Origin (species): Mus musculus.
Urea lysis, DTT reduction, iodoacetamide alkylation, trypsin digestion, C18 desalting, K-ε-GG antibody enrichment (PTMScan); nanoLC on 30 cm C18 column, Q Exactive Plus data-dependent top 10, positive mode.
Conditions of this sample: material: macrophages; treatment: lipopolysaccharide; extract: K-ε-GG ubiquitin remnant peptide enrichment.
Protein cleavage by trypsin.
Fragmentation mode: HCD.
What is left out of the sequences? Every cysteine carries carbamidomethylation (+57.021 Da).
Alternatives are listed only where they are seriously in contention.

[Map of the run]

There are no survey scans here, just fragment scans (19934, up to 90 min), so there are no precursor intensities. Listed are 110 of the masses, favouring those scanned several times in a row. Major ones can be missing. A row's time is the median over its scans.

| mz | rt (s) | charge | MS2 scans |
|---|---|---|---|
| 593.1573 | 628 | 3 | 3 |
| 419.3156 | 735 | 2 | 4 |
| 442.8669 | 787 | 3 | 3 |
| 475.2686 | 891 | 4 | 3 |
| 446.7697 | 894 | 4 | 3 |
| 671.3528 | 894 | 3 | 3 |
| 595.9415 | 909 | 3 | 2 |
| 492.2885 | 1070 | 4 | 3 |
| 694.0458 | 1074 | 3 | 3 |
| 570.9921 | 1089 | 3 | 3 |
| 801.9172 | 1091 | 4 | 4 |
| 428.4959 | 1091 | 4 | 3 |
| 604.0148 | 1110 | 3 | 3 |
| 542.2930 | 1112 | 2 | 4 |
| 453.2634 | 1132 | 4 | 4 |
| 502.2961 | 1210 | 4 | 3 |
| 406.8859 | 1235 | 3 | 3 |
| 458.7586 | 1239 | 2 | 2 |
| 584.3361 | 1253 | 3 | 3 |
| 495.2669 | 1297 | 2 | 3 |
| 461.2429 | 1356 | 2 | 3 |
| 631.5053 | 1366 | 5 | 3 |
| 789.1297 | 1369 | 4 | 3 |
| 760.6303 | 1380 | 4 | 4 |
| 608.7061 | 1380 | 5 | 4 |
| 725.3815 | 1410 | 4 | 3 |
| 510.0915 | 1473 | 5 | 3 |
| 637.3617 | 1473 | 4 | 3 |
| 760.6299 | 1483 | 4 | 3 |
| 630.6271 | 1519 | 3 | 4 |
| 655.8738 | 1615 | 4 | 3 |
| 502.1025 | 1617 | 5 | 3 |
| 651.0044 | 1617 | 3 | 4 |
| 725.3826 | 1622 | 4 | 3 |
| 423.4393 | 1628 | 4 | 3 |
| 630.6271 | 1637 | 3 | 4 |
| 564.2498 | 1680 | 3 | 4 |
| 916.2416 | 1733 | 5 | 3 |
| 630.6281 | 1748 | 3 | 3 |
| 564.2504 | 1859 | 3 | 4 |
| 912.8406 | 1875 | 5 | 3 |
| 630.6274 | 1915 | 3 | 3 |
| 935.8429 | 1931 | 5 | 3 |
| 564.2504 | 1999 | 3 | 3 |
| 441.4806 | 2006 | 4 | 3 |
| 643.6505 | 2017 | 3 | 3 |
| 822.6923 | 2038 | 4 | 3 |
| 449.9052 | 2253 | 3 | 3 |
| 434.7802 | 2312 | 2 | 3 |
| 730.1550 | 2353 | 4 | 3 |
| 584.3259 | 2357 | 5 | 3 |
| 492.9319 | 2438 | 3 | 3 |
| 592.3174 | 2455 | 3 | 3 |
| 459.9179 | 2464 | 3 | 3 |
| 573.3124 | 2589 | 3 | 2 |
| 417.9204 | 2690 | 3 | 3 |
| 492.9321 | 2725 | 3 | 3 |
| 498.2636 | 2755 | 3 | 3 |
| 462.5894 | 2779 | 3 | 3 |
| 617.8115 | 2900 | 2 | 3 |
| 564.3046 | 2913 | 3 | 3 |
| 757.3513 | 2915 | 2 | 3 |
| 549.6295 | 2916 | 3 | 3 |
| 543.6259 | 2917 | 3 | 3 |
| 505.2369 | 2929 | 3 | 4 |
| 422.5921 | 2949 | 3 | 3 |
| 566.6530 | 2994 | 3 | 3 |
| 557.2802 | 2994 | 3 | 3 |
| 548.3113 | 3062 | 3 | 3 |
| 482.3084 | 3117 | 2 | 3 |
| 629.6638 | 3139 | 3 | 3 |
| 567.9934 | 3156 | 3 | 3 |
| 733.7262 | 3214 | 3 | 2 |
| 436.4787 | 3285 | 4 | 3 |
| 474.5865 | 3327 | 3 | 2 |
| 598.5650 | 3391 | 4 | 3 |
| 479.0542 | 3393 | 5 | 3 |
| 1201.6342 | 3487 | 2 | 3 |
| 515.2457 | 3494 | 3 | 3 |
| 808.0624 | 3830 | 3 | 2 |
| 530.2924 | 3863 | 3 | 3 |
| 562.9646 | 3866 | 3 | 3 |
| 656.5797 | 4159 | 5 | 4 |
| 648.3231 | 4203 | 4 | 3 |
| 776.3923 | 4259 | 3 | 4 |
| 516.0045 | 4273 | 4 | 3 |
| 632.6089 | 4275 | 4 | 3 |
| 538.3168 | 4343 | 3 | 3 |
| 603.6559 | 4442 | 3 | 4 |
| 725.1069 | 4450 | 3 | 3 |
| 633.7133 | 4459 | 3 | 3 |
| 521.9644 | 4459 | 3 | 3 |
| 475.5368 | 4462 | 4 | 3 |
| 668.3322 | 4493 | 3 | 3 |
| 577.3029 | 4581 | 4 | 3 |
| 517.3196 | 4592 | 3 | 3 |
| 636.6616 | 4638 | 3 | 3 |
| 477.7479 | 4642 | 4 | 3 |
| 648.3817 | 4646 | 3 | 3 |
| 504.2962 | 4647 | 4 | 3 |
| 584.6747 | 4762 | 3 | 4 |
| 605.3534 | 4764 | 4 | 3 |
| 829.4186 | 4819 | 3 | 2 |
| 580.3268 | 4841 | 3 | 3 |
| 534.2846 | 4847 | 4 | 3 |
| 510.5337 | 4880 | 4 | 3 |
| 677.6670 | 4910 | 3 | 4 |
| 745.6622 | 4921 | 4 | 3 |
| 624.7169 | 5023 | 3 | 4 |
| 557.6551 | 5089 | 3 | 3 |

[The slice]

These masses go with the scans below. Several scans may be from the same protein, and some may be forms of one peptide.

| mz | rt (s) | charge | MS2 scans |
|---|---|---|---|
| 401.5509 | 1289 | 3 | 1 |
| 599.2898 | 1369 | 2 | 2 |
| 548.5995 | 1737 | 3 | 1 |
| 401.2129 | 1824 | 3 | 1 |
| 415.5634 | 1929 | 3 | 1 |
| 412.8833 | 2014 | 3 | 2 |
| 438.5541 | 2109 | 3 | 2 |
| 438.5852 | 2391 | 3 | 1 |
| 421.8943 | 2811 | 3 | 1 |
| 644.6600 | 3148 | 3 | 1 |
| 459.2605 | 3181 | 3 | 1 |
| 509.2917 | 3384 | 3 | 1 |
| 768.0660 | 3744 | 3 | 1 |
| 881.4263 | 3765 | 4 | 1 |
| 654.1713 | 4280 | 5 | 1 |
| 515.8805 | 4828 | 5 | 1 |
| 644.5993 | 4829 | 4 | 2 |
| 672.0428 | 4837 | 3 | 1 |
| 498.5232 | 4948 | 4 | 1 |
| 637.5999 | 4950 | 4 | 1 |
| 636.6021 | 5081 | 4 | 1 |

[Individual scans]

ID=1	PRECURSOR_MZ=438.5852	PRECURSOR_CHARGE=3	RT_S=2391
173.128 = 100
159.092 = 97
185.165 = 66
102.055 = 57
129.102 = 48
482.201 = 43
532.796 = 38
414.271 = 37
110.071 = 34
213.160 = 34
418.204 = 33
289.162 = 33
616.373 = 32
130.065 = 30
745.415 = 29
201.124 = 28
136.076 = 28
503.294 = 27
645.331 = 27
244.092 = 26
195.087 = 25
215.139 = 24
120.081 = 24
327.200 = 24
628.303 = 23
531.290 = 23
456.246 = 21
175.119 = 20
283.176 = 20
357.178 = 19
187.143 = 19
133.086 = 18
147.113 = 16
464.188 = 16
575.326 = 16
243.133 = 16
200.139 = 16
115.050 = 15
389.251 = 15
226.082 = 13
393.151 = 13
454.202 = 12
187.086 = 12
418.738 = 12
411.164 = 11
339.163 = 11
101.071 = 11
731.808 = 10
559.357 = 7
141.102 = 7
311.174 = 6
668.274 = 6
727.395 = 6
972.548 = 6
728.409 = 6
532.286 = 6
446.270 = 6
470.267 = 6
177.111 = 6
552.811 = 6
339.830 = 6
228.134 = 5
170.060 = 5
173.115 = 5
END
Hits:
1. VLENIELNK[GG]K (secure, 99%)
From: Eukaryotic translation initiation factor 3 subunit L (Eif3l, Q8QZY1)
Matched peaks:
a2	185.165
immonium E	102.055
y1-H2O	129.102
b2	213.160
y4	616.373
y5	745.415
y3	503.294
b4	456.246
y1	147.113
y2	389.251
y7	972.548

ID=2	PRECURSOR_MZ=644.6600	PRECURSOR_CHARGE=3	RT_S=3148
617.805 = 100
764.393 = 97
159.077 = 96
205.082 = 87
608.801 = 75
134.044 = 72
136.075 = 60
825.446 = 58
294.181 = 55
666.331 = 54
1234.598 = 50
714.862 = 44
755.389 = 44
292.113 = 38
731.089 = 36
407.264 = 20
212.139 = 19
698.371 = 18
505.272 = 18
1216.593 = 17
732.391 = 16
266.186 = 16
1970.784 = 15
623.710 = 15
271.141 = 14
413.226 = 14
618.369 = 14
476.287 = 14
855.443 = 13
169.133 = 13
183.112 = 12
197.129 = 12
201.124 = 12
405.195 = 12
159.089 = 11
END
Hits:
1. KAASFLK[GG]DDGSPPVLSAD (probable, 95%)
From: Serine/threonine-protein kinase RIO3 (Riok3, Q9DBU3)
Matched peaks:
b11^2	617.805
b14^2	764.393
int. AS	159.077
y2	205.082
b11-H2O^2	608.801
y1	134.044
int. PPV	294.181
b12^2	666.331
b11	1234.598
b13^2	714.862
b14-H2O^2	755.389
y3	292.113
int. PPVL	407.264
y7	698.371
b5	505.272
b11-H2O	1216.593
b6	618.369
b16-H2O^2	855.443
int. PV-CO	169.133
b2-NH3	183.112
int. PV	197.129
int. LS	201.124
y4	405.195

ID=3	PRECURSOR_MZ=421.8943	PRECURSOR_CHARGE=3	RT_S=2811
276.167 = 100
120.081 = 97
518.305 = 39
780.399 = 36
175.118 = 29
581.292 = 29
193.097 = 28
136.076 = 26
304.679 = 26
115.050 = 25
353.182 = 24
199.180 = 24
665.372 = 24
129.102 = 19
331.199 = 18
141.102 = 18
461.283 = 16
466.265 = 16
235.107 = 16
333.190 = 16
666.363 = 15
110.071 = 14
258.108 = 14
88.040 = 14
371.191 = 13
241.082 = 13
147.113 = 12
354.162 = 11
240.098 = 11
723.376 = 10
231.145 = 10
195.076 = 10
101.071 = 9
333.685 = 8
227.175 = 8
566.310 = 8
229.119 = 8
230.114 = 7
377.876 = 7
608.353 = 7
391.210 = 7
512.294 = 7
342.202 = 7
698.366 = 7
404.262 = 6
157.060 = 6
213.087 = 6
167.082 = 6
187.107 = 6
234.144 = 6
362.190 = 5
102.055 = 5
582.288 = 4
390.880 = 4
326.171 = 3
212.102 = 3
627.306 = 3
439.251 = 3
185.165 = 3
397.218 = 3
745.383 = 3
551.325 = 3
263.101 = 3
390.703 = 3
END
Hits:
1. QELIDFK[GG]TR (secure, 99%)
From: Sorting nexin-6 (Snx6, Q6P8X1)
Matched peaks:
y2	276.167
immonium F	120.081
y3	518.305
y5	780.399
y1	175.118
b5-H2O	581.292
b3-H2O	353.182
int. LI-CO	199.180
y4	665.372
b4-H2O	466.265
int. DF-CO	235.107
y4^2	333.190
b2	258.108
immonium D	88.040
b3	371.191
b2-NH3	241.082
b3-NH3	354.162
b2-H2O	240.098
a1	101.071
int. LI	227.175
int. ID	229.119
a2	230.114
int. LID	342.202
immonium E	102.055
int. DF	263.101
y5^2	390.703

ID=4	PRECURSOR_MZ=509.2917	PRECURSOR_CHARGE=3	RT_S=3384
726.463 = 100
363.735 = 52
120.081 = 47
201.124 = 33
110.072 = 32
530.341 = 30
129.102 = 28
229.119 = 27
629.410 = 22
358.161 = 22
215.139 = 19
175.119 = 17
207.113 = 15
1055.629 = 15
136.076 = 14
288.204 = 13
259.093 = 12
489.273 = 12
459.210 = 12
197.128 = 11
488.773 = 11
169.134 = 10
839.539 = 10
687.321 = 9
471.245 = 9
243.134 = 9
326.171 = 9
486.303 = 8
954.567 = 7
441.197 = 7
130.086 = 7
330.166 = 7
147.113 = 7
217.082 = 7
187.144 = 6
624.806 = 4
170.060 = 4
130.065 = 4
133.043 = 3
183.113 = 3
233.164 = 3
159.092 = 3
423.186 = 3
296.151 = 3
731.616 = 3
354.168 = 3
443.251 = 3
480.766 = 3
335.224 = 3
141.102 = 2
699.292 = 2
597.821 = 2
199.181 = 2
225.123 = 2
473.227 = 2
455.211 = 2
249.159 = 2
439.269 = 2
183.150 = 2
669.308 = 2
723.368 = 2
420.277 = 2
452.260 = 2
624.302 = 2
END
Hits:
1. VEEITDLPVK[GG]LR (secure, 99%)
From: 26S proteasome non-ATPase regulatory subunit 12 (Psmd12, Q9D8W5)
Matched peaks:
y5	726.463
y5^2	363.735
a2	201.124
y3	530.341
b2	229.119
y4	629.410
b3	358.161
int. IT	215.139
y1	175.119
y8	1055.629
y2	288.204
int. EE	259.093
int. EITD	459.210
int. PV	197.128
int. PV-CO	169.134
y6	839.539
b6	687.321
b4	471.245
int. EI	243.134
int. DLP	326.171
y7	954.567
a3	330.166
int. TD	217.082
int. IT-CO	187.144
a4	443.251
int. EI-H2O	225.123
int. EEIT	473.227
int. PVK[GG]	439.269
b6-H2O	669.308
y6^2	420.277

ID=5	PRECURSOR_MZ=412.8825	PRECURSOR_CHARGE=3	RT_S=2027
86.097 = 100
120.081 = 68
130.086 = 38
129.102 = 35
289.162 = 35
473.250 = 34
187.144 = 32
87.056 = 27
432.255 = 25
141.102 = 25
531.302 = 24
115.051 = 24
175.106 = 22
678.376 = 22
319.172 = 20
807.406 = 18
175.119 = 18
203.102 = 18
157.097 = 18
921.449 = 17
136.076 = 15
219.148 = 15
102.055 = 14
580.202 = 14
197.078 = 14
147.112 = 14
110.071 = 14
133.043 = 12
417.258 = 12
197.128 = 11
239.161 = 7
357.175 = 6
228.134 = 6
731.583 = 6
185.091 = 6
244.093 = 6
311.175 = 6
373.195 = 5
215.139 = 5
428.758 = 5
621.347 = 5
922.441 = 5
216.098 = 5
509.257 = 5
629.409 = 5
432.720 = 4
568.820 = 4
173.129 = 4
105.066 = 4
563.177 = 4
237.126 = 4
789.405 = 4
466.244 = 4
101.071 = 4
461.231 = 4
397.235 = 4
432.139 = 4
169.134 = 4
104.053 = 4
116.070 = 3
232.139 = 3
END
Hits:
1. TTLNEFK[GG]NR (secure, 99%)
From: Serine/threonine-protein kinase RIO3 (Riok3, Q9DBU3)
Matched peaks:
immonium L/I	86.097
immonium F	120.081
y2	289.162
int. TL-CO	187.144
immonium N	87.056
y3	531.302
a2	175.106
y4	678.376
y5	807.406
y1	175.119
b2	203.102
y6	921.449
immonium E	102.055
int. TL-H2O	197.128
int. LNE	357.175
int. LN	228.134
b2-H2O	185.091
int. NE	244.093
int. TL	215.139
int. NE-CO	216.098
y7-NH3^2	509.257
y5-H2O	789.405
y6^2	461.231

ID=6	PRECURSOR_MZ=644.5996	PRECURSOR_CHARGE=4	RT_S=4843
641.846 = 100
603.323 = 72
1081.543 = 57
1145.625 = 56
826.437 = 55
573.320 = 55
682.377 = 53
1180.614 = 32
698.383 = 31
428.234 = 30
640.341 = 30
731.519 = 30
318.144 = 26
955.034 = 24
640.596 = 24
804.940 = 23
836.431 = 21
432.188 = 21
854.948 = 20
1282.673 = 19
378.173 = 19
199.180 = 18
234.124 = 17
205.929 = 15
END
Hits:
1. VW[Dioxidation]NVHSVLNVLHSLVDKSNINR (uncertain, 40%)
From: Eukaryotic translation initiation factor 3 subunit L (Eif3l, Q8QZY1), if the peptide is right
Matched peaks:
y11^2	641.846
y5	603.323
b9	1081.543
y10	1145.625
y10^2	573.320
y18^3	682.377
b10	1180.614
y12^2	698.383
y11^3	428.234
parent-NH3^4	640.341
b2	318.144
parent-NH3^4 M+1	640.596
y14^2	804.940
b3	432.188
y11	1282.673
b6^2	378.173

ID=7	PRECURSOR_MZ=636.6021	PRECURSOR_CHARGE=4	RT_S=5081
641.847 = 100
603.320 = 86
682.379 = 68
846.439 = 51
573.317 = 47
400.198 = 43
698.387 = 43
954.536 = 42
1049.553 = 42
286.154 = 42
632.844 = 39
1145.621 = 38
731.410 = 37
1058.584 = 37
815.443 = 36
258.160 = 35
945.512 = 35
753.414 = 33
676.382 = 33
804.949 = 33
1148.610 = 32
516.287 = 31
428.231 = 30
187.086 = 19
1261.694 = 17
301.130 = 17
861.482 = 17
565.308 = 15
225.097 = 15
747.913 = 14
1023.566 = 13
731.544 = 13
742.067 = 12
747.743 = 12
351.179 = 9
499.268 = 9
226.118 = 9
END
Hits:
1. VWNVHSVLNVLHSLVDKSNINR (secure, 99%)
From: Eukaryotic translation initiation factor 3 subunit L (Eif3l, Q8QZY1)
Matched peaks:
y11^2	641.847
y5	603.320
y18^3	682.379
y7	846.439
y10^2	573.317
b3	400.198
y12^2	698.387
y17^2	954.536
b9	1049.553
b2	286.154
y11-H2O^2	632.844
y10	1145.621
y6	731.410
y9	1058.584
y21^3	815.443
a2	258.160
y8	945.512
y20^3	753.414
y14^2	804.949
b10	1148.610
y4	516.287
y11^3	428.231
b11	1261.694
int. WN	301.130
y15^2	861.482
int. HS	225.097
y13^2	747.913
int. NVH	351.179
b4	499.268

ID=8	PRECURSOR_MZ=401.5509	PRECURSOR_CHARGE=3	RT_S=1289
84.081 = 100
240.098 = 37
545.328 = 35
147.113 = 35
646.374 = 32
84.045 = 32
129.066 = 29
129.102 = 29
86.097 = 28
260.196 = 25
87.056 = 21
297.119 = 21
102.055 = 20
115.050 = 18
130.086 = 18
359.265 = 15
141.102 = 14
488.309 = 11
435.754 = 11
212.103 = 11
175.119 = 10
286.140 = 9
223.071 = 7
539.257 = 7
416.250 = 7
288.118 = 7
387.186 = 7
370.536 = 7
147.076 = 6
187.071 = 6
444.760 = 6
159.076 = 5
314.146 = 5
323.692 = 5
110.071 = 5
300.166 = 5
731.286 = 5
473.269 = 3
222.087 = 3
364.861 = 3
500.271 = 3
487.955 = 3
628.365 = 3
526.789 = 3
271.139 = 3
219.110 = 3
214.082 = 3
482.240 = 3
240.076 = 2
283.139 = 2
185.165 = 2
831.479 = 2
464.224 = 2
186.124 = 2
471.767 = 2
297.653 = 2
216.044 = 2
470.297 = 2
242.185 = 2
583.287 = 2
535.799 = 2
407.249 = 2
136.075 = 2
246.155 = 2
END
Hits:
1. EQGK[GG]TGEVIK (secure, 99%)
From: Lysosomal dipeptide transporter MFSD1 (Mfsd1, Q9DC37)
Matched peaks:
immonium K-NH3	84.081
b2-H2O	240.098
y5	545.328
y1	147.113
y6	646.374
immonium E-H2O	84.045
y1-H2O	129.102
immonium L/I	86.097
y2	260.196
b3-H2O	297.119
a1	102.055
y1-NH3	130.086
y3	359.265
y4	488.309
y7-H2O^2	435.754
int. GEV	286.140
b4-H2O	539.257
int. TGE	288.118
int. TGEV	387.186
int. GE	187.071
y7^2	444.760
int. TG	159.076
y6^2	323.692
int. GK[GG]	300.166
y8^2	473.269
y6-H2O	628.365
y4-H2O	470.297
y2-H2O	242.185

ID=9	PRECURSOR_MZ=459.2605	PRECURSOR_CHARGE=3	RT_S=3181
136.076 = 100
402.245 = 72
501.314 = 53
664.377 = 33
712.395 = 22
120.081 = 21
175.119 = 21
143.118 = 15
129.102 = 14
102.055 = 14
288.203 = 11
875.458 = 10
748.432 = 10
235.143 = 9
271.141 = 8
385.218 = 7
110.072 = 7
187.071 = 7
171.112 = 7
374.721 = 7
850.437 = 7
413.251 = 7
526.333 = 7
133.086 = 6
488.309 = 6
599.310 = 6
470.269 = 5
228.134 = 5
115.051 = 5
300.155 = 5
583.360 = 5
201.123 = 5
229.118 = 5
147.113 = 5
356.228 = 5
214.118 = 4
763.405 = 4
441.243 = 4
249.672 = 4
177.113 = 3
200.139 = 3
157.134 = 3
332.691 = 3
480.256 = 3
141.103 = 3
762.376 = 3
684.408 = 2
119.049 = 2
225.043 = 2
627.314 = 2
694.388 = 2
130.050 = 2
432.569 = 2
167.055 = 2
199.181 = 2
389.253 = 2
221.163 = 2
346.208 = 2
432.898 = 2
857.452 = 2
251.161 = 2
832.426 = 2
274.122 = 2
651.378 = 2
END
Hits:
1. LK[GG]GIGEYVNIR (secure, 99%)
From: Pre-mRNA-splicing factor ATP-dependent RNA helicase PRP16 (Dhx38, Q80X98)
Matched peaks:
immonium Y	136.076
y3	402.245
y4	501.314
y5	664.377
b6	712.395
y1	175.119
int. GI-CO	143.118
immonium E	102.055
y2	288.203
b7	875.458
y3-NH3	385.218
int. GE	187.071
int. GI	171.112
y7	850.437
b3	413.251
b4	526.333
int. K[GG]GIG	470.269
int. NI	228.134
int. IGE	300.155
b5	583.360
b2	356.228
int. VN	214.118
int. NI-CO	200.139
y5^2	332.691
a6	684.408
b6-H2O	694.388
b7-H2O	857.452
y4^2	251.161
y7-H2O	832.426

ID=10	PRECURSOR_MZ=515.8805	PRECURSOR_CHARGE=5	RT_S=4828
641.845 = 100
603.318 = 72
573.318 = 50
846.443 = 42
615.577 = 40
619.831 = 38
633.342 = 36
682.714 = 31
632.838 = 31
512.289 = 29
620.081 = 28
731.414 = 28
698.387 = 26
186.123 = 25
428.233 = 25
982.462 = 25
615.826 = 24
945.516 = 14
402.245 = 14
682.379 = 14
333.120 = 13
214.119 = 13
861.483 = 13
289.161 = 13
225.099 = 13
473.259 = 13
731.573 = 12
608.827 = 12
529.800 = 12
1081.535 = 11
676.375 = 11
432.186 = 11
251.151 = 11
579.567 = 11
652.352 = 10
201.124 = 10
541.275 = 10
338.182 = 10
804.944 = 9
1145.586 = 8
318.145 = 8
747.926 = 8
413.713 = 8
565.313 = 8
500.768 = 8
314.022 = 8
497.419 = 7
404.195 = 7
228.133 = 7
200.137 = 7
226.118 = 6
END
Compared with scan 7, the neutral mass is about 31.99 Da heavier. Recurring here: that scan's y10^2, y11^2, y11^3, y12^2, y13^2, y14^2, y15^2 and y18^3. Moved by the same mass: scan 7's b2 to 318.145, b3 to 432.186, b9 to 1081.535.
Hits:
1. VW[Dioxidation]NVHSVLNVLHSLVDKSNINR (probable, 85%)
From: Eukaryotic translation initiation factor 3 subunit L (Eif3l, Q8QZY1)
Matched peaks:
y11^2	641.845
y5	603.318
y10^2	573.318
y7	846.443
y11-H2O^2 M+1	633.342
y18^3 M+1	682.714
y11-H2O^2	632.838
y6	731.414
y12^2	698.387
int. NV-CO	186.123
y11^3	428.233
y8	945.516
y3	402.245
y18^3	682.379
int. W[Dioxidation]N	333.120
int. NV	214.119
y15^2	861.483
y2	289.161
int. HS	225.099
y8^2	473.259
y9^2	529.800
b9	1081.535
b3	432.186
int. LH	251.151
int. SL	201.124
b9^2	541.275
int. LHS	338.182
y14^2	804.944
b2	318.145
y13^2	747.926
a3	404.195
int. LN	228.133
int. LN-CO	200.137

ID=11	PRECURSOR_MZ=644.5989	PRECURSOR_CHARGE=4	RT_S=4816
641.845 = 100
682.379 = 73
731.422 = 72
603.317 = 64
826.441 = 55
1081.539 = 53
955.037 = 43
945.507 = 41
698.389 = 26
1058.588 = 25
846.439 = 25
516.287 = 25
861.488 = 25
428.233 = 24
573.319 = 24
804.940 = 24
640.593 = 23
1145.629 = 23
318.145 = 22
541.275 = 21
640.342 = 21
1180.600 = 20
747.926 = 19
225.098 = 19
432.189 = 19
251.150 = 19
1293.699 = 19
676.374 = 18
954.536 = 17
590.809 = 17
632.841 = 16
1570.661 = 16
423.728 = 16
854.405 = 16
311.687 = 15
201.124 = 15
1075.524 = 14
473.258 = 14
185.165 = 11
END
The same neutral mass as scan 10, in a different charge state and at about the same time. Recurring here: scan 10's y10^2, y11^2, y11^3, y12^2, y13^2, y14^2, y15^2 and y18^3.
Hits:
1. VW[Dioxidation]NVHSVLNVLHSLVDKSNINR (probable, 90%)
From: Eukaryotic translation initiation factor 3 subunit L (Eif3l, Q8QZY1)
Matched peaks:
y11^2	641.845
y18^3	682.379
y6	731.422
y5	603.317
b9	1081.539
y8	945.507
y12^2	698.389
y9	1058.588
y7	846.439
y4	516.287
y15^2	861.488
y11^3	428.233
y10^2	573.319
y14^2	804.940
parent-NH3^4 M+1	640.593
y10	1145.629
b2	318.145
b9^2	541.275
parent-NH3^4	640.342
b10	1180.600
y13^2	747.926
int. HS	225.098
b3	432.189
int. LH	251.150
b11	1293.699
y17^2	954.536
b10^2	590.809
y11-H2O^2	632.841
y7^2	423.728
b7	854.405
int. SL	201.124
y8^2	473.258

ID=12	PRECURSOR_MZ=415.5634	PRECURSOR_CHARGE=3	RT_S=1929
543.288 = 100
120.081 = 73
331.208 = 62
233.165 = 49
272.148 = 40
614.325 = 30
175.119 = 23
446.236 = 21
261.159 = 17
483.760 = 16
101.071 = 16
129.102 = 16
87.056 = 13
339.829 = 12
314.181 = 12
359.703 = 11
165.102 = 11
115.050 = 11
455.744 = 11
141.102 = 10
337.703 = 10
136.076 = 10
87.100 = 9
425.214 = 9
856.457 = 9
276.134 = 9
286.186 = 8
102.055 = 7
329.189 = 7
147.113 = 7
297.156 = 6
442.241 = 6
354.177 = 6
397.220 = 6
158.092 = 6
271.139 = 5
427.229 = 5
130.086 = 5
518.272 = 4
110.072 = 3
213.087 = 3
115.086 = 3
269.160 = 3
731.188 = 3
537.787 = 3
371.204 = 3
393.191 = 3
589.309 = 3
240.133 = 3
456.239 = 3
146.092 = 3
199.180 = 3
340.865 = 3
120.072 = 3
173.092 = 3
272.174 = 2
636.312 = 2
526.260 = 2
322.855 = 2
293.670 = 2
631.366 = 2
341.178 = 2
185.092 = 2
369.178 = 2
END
Hits:
1. IFQK[GG]APDGVR (secure, 99%)
From: Pre-mRNA-splicing factor ATP-dependent RNA helicase PRP16 (Dhx38, Q80X98)
Matched peaks:
y5	543.288
immonium F	120.081
y3	331.208
a2	233.165
y5^2	272.148
y6	614.325
y1	175.119
y4	446.236
b2	261.159
y8-H2O^2	483.760
immonium Q	101.071
y3-NH3	314.181
y7	856.457
int. FQ	276.134
int. QK[GG]A	442.241
y1-NH3	158.092
int. FQK[GG]	518.272
int. PD	213.087
b3-H2O	371.204
int. FQK[GG]A	589.309
y5-NH3	526.260
int. PD-CO	185.092
int. PDGV	369.178

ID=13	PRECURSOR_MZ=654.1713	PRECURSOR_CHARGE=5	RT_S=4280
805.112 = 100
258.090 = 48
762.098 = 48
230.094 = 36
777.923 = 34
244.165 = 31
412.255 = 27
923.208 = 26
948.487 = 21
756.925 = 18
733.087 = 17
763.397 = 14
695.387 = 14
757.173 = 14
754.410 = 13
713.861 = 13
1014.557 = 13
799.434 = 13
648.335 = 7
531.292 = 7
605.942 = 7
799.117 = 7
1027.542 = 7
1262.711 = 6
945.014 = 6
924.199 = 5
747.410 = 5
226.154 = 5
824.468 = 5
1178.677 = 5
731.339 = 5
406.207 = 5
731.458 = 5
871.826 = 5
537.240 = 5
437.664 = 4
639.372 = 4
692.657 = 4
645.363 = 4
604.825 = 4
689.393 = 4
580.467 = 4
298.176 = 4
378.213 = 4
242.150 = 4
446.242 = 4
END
Hits:
1. AGIPCPTVVLLKKHILVMSFIGHDQVPAPK isolated at M+1 (probable, 90%)
From: Serine/threonine-protein kinase RIO3 (Riok3, Q9DBU3)
Matched peaks:
y2	244.165
y4	412.255
y25^3	923.208
y9	948.487
y14^2	763.397
y7	754.410
y13^2	713.861
y12^2	648.335
y10^2	531.292
y17^2	945.014
y2-H2O	226.154
y6	639.372
y11^2	604.825
y3-NH3	298.176
b3	242.150
y8^2	446.242

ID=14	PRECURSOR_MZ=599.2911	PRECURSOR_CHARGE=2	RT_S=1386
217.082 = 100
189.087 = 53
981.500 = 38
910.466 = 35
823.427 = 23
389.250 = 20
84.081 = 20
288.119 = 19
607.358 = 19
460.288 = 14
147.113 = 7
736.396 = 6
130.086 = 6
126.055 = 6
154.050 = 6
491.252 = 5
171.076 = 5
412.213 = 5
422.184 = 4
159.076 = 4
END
Hits:
1. SEASSEFAK[GG]K (secure, 98%)
From: Pre-mRNA-splicing factor ATP-dependent RNA helicase PRP16 (Dhx38, Q80X98)
Matched peaks:
b2	217.082
a2	189.087
y8	981.500
y7	910.466
y6	823.427
y2	389.250
immonium K-NH3	84.081
b3	288.119
y4	607.358
y3	460.288
y1	147.113
y5	736.396
y1-NH3	130.086
y8^2	491.252
int. AS	159.076

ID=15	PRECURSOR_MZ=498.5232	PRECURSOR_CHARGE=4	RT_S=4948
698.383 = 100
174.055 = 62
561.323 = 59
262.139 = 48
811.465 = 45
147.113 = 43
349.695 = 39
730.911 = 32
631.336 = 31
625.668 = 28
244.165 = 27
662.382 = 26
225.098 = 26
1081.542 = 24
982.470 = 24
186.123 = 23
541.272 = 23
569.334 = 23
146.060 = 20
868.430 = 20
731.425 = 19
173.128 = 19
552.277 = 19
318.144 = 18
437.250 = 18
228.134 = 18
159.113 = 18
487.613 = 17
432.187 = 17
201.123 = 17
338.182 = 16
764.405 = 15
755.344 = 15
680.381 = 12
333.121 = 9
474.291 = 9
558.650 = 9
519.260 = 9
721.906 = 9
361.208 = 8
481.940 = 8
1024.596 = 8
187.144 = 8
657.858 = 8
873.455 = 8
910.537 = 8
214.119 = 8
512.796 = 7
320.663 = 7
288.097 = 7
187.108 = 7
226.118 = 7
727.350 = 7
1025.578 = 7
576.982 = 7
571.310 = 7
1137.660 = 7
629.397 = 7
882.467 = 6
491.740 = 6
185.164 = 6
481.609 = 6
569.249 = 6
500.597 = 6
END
Relative to scan 10, the neutral mass is about 584.30 Da lighter. The peaks in common include scan 10's b2, b3, b9 and b9^2. Shifted by that mass, divided by the ion's charge: that scan's y6 to 147.113 (y1 here), y7 to 262.139 (y2 here), y8 to 361.208 (y3 here), y11^2 to 349.695 (y6^2 here), y14^2 to 512.796 (y9^2 here).
Hits:
1. VW[Dioxidation]NVHSVLNVLHSLVDK (probable, 90%)
From: Eukaryotic translation initiation factor 3 subunit L (Eif3l, Q8QZY1)
Matched peaks:
y6	698.383
y5	561.323
y2	262.139
y7	811.465
y1	147.113
y6^2	349.695
y13^2	730.911
y16^3	631.336
y12^2	662.382
int. HS	225.098
b9	1081.542
int. NV-CO	186.123
b9^2	541.272
y10^2	569.334
int. SL-CO	173.128
b2	318.144
int. HSVL	437.250
int. LN	228.134
int. SV-CO	159.113
y13^3	487.613
b3	432.187
int. SL	201.123
int. LHS	338.182
b6	755.344
int. W[Dioxidation]N	333.121
y4	474.291
y15^3	558.650
y13-H2O^2	721.906
y3	361.208
y8	910.537
int. NV	214.119
y9^2	512.796
int. SV	187.108
a6	727.350
y10	1137.660
int. W[Dioxidation]NVH	569.249

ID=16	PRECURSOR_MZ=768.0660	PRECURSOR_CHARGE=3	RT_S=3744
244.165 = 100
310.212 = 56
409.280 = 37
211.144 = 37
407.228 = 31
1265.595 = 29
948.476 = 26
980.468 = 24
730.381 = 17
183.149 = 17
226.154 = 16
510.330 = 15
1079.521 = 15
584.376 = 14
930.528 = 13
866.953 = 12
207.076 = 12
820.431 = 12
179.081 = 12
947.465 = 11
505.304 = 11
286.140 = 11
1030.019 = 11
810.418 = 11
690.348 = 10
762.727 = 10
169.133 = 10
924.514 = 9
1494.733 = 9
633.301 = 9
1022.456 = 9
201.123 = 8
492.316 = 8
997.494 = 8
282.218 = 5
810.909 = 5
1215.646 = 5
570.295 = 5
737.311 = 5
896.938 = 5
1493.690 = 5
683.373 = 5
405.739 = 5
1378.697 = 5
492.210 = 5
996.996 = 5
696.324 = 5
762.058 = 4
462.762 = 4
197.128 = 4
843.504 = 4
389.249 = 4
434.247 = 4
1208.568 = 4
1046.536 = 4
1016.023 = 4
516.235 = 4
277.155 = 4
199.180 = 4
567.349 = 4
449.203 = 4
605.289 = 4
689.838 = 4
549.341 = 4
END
Hits: no confident match

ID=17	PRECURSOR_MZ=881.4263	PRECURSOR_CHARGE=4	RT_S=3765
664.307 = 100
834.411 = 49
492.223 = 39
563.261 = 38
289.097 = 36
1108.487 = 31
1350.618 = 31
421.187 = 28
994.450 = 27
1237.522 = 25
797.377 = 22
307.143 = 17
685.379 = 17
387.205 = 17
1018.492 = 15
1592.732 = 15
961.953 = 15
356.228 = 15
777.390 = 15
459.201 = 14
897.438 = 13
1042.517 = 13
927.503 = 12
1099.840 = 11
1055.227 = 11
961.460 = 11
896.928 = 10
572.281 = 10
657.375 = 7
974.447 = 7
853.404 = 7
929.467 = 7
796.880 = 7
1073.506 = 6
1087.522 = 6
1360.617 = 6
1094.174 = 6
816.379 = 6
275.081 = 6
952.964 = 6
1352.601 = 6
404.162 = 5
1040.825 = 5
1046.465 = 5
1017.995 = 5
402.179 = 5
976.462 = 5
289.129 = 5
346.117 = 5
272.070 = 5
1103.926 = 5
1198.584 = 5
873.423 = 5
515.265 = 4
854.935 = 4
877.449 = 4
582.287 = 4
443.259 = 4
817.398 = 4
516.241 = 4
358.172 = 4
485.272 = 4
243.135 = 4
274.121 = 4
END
Hits: unknown

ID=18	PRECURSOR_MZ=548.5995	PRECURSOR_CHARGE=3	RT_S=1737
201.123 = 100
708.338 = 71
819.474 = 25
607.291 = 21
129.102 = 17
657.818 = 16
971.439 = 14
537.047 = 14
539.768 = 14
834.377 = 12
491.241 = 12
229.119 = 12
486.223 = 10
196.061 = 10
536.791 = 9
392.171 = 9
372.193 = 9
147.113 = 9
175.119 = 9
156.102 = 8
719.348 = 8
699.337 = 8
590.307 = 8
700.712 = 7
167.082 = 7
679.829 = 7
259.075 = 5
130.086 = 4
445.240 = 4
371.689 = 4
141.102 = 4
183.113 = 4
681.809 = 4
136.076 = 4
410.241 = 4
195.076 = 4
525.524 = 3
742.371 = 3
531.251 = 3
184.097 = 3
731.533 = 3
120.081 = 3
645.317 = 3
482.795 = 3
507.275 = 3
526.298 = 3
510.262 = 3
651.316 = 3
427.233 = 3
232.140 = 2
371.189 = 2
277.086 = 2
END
Hits:
1. DITTK[GG]HDEVVCGR (secure, 99%)
From: Serine/threonine-protein kinase RIO3 (Riok3, Q9DBU3)
Matched peaks:
a2	201.123
y11^2	708.338
y9^2	607.291
y10^2	657.818
y8	971.439
y7	834.377
y4	491.241
b2	229.119
y8^2	486.223
y3	392.171
y1	175.119
y6	719.348
y11-H2O^2	699.337
y5	590.307
int. TTK[GG]	445.240
int. TTK[GG]-H2O	427.233
y2	232.140

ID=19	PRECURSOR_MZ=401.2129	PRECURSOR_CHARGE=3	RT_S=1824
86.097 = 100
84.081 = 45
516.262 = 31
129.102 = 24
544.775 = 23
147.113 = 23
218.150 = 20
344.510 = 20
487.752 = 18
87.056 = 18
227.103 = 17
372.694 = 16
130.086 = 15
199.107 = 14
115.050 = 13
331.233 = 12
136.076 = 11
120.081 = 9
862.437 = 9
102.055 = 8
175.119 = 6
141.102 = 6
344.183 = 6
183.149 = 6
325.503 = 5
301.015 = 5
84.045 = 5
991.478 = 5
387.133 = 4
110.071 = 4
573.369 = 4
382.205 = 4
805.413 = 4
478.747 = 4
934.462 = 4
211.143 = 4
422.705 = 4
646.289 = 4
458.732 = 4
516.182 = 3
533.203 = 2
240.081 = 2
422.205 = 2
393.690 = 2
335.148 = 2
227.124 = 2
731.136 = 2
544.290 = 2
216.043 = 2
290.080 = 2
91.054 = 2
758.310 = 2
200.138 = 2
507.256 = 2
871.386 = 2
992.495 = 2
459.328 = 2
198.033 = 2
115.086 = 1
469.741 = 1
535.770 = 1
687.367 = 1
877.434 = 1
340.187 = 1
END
Hits:
1. LPECEK[GG]LAK (secure, 99%)
From: 26S proteasome non-ATPase regulatory subunit 12 (Psmd12, Q9D8W5)
Matched peaks:
immonium L/I	86.097
immonium K-NH3	84.081
y1-H2O	129.102
y8^2	544.775
y1	147.113
y2	218.150
y1-NH3	130.086
y3	331.233
y6	862.437
immonium E	102.055
a2	183.149
immonium E-H2O	84.045
y7	991.478
int. PEC	387.133
y4	573.369
b2	211.143
int. PECEK[GG]	758.310
y2-H2O	200.138
b6	871.386
y8-H2O^2	535.770
b3	340.187

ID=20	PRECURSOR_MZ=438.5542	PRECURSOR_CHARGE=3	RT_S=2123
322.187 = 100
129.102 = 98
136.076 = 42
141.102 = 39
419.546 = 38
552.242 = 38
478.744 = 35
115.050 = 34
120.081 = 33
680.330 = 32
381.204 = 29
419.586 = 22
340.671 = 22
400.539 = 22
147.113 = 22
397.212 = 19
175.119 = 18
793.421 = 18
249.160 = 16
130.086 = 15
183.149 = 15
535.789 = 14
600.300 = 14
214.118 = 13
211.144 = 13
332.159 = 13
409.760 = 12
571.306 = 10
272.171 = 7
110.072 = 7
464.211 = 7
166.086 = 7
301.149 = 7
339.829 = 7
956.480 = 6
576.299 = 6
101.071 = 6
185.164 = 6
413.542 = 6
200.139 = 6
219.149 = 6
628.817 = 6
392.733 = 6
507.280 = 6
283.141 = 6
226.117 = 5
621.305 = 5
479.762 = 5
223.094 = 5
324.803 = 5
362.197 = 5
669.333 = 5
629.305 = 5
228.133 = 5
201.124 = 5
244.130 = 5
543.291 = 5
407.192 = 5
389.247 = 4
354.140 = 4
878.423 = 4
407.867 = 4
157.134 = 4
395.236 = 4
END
Hits:
1. DK[GG]YIKDDFR (secure, 99%)
From: Serine/threonine-protein kinase RIO3 (Riok3, Q9DBU3)
Matched peaks:
y2	322.187
immonium Y	136.076
y4	552.242
y7^2	478.744
immonium F	120.081
y5	680.330
y5^2	340.671
y6^2	397.212
y1	175.119
y6	793.421
y5-NH3^2	332.159
y7	956.480

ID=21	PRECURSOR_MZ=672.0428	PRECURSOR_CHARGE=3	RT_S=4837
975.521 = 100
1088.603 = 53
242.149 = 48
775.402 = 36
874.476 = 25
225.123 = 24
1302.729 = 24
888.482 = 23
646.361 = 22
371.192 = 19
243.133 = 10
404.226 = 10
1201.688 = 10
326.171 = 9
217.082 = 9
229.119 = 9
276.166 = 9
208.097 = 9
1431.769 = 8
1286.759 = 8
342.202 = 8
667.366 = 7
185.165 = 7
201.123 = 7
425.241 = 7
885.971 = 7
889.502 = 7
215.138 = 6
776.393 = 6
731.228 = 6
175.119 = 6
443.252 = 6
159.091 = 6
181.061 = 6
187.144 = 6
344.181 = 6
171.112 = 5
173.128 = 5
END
Hits:
1. LQEVIETLLSLEK[GG]QTR (secure, 99%)
From: 26S proteasome non-ATPase regulatory subunit 12 (Psmd12, Q9D8W5)
Matched peaks:
y7	975.521
y8	1088.603
b2	242.149
y5	775.402
b2-NH3	225.123
y10	1302.729
y6	888.482
y4	646.361
b3	371.192
int. IE	243.133
y3	404.226
y9	1201.688
int. IET-H2O	326.171
int. EV	229.119
y2	276.166
y11	1431.769
int. EVI	342.202
int. LS	201.123
int. TL	215.138
y1	175.119
int. VIET	443.252
int. TL-CO	187.144
int. IET	344.181
int. LS-CO	173.128

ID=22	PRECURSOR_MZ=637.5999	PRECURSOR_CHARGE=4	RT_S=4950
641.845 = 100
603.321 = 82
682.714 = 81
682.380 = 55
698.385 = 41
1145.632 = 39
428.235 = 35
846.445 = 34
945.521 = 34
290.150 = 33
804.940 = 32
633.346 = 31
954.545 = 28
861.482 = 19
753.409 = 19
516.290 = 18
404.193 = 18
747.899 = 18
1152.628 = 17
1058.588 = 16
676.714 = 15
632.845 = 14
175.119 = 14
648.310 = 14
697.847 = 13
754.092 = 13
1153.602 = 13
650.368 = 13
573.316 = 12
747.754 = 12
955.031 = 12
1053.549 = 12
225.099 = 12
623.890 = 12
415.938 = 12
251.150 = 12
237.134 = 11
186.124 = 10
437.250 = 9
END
Relative to scan 7, the neutral mass is about 3.99 Da heavier. Shared peaks include scan 7's y11^2, y11^3, y12^2, y14^2, y15^2, y17^2, y18^3 and y20^3. Shifted by that mass: that scan's b2 to 290.150, b3 to 404.193, b9 to 1053.549.
Hits:
1. VW[Trp->Kynurenin]NVHSVLNVLHSLVDKSNINR (probable, 90%)
From: Eukaryotic translation initiation factor 3 subunit L (Eif3l, Q8QZY1)
Matched peaks:
y11^2	641.845
y5	603.321
y18^3 M+1	682.714
y18^3	682.380
y12^2	698.385
y10	1145.632
y11^3	428.235
y7	846.445
y8	945.521
b2	290.150
y14^2	804.940
b11^2	633.346
y17^2	954.545
y15^2	861.482
y20^3	753.409
y4	516.290
b3	404.193
b10	1152.628
y9	1058.588
y11-H2O^2	632.845
y1	175.119
y10^2	573.316
b9	1053.549
int. HS	225.099
int. LH	251.150
int. VH	237.134
int. HSVL	437.250

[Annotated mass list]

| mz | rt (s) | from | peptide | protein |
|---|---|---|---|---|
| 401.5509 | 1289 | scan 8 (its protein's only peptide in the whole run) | EQGK[GG]TGEVIK | Mfsd1 (rests on one peptide) |
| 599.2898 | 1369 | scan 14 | SEASSEFAK[GG]K | Dhx38 |
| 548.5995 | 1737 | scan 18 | DITTK[GG]HDEVVCGR | Riok3 |
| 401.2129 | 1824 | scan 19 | LPECEK[GG]LAK | Psmd12 |
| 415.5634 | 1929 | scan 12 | IFQK[GG]APDGVR | Dhx38 |
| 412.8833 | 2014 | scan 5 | TTLNEFK[GG]NR | Riok3 |
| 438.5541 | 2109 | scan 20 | DK[GG]YIKDDFR | Riok3 |
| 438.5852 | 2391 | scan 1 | VLENIELNK[GG]K | Eif3l |
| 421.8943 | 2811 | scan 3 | QELIDFK[GG]TR | Snx6 |
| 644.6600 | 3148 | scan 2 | KAASFLK[GG]DDGSPPVLSAD | Riok3 |
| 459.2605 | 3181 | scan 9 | LK[GG]GIGEYVNIR | Dhx38 |
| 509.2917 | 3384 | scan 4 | VEEITDLPVK[GG]LR | Psmd12 |
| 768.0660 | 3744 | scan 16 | unknown | - |
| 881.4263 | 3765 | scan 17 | unknown | - |
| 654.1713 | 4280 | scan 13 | AGIPCPTVVLLKKHILVMSFIGHDQVPAPK isolated at M+1 | Riok3 |
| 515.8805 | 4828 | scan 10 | VW[Dioxidation]NVHSVLNVLHSLVDKSNINR | Eif3l |
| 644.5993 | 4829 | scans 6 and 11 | VW[Dioxidation]NVHSVLNVLHSLVDKSNINR | Eif3l |
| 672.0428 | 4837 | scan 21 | LQEVIETLLSLEK[GG]QTR | Psmd12 |
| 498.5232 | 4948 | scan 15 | VW[Dioxidation]NVHSVLNVLHSLVDK | Eif3l |
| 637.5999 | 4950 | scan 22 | VW[Trp->Kynurenin]NVHSVLNVLHSLVDKSNINR | Eif3l |
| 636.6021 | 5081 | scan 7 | VWNVHSVLNVLHSLVDKSNINR | Eif3l |

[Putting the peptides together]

- Scans 1, 7, 10, 11, 15 and 22: 3 peptides of Eukaryotic translation initiation factor 3 subunit L (Eif3l, Q8QZY1). These scans cover residues 221-242 and 293-302 of its 564 residues. Scan 6 may belong here too.
- Scans 2, 5, 13, 18 and 20: 5 peptides of Serine/threonine-protein kinase RIO3 (Riok3, Q9DBU3). These scans cover residues 161-173, 294-311, 342-371 and 502-519 of its 519 residues.
- Scans 4, 19 and 21: 3 peptides of 26S proteasome non-ATPase regulatory subunit 12 (Psmd12, Q9D8W5). These scans cover residues 28-36, 40-55 and 112-123 of its 456 residues.
- Scans 9, 12 and 14: 3 peptides of Pre-mRNA-splicing factor ATP-dependent RNA helicase PRP16 (Dhx38, Q80X98). These scans cover residues 514-523, 791-800 and 1085-1095 of its 1228 residues.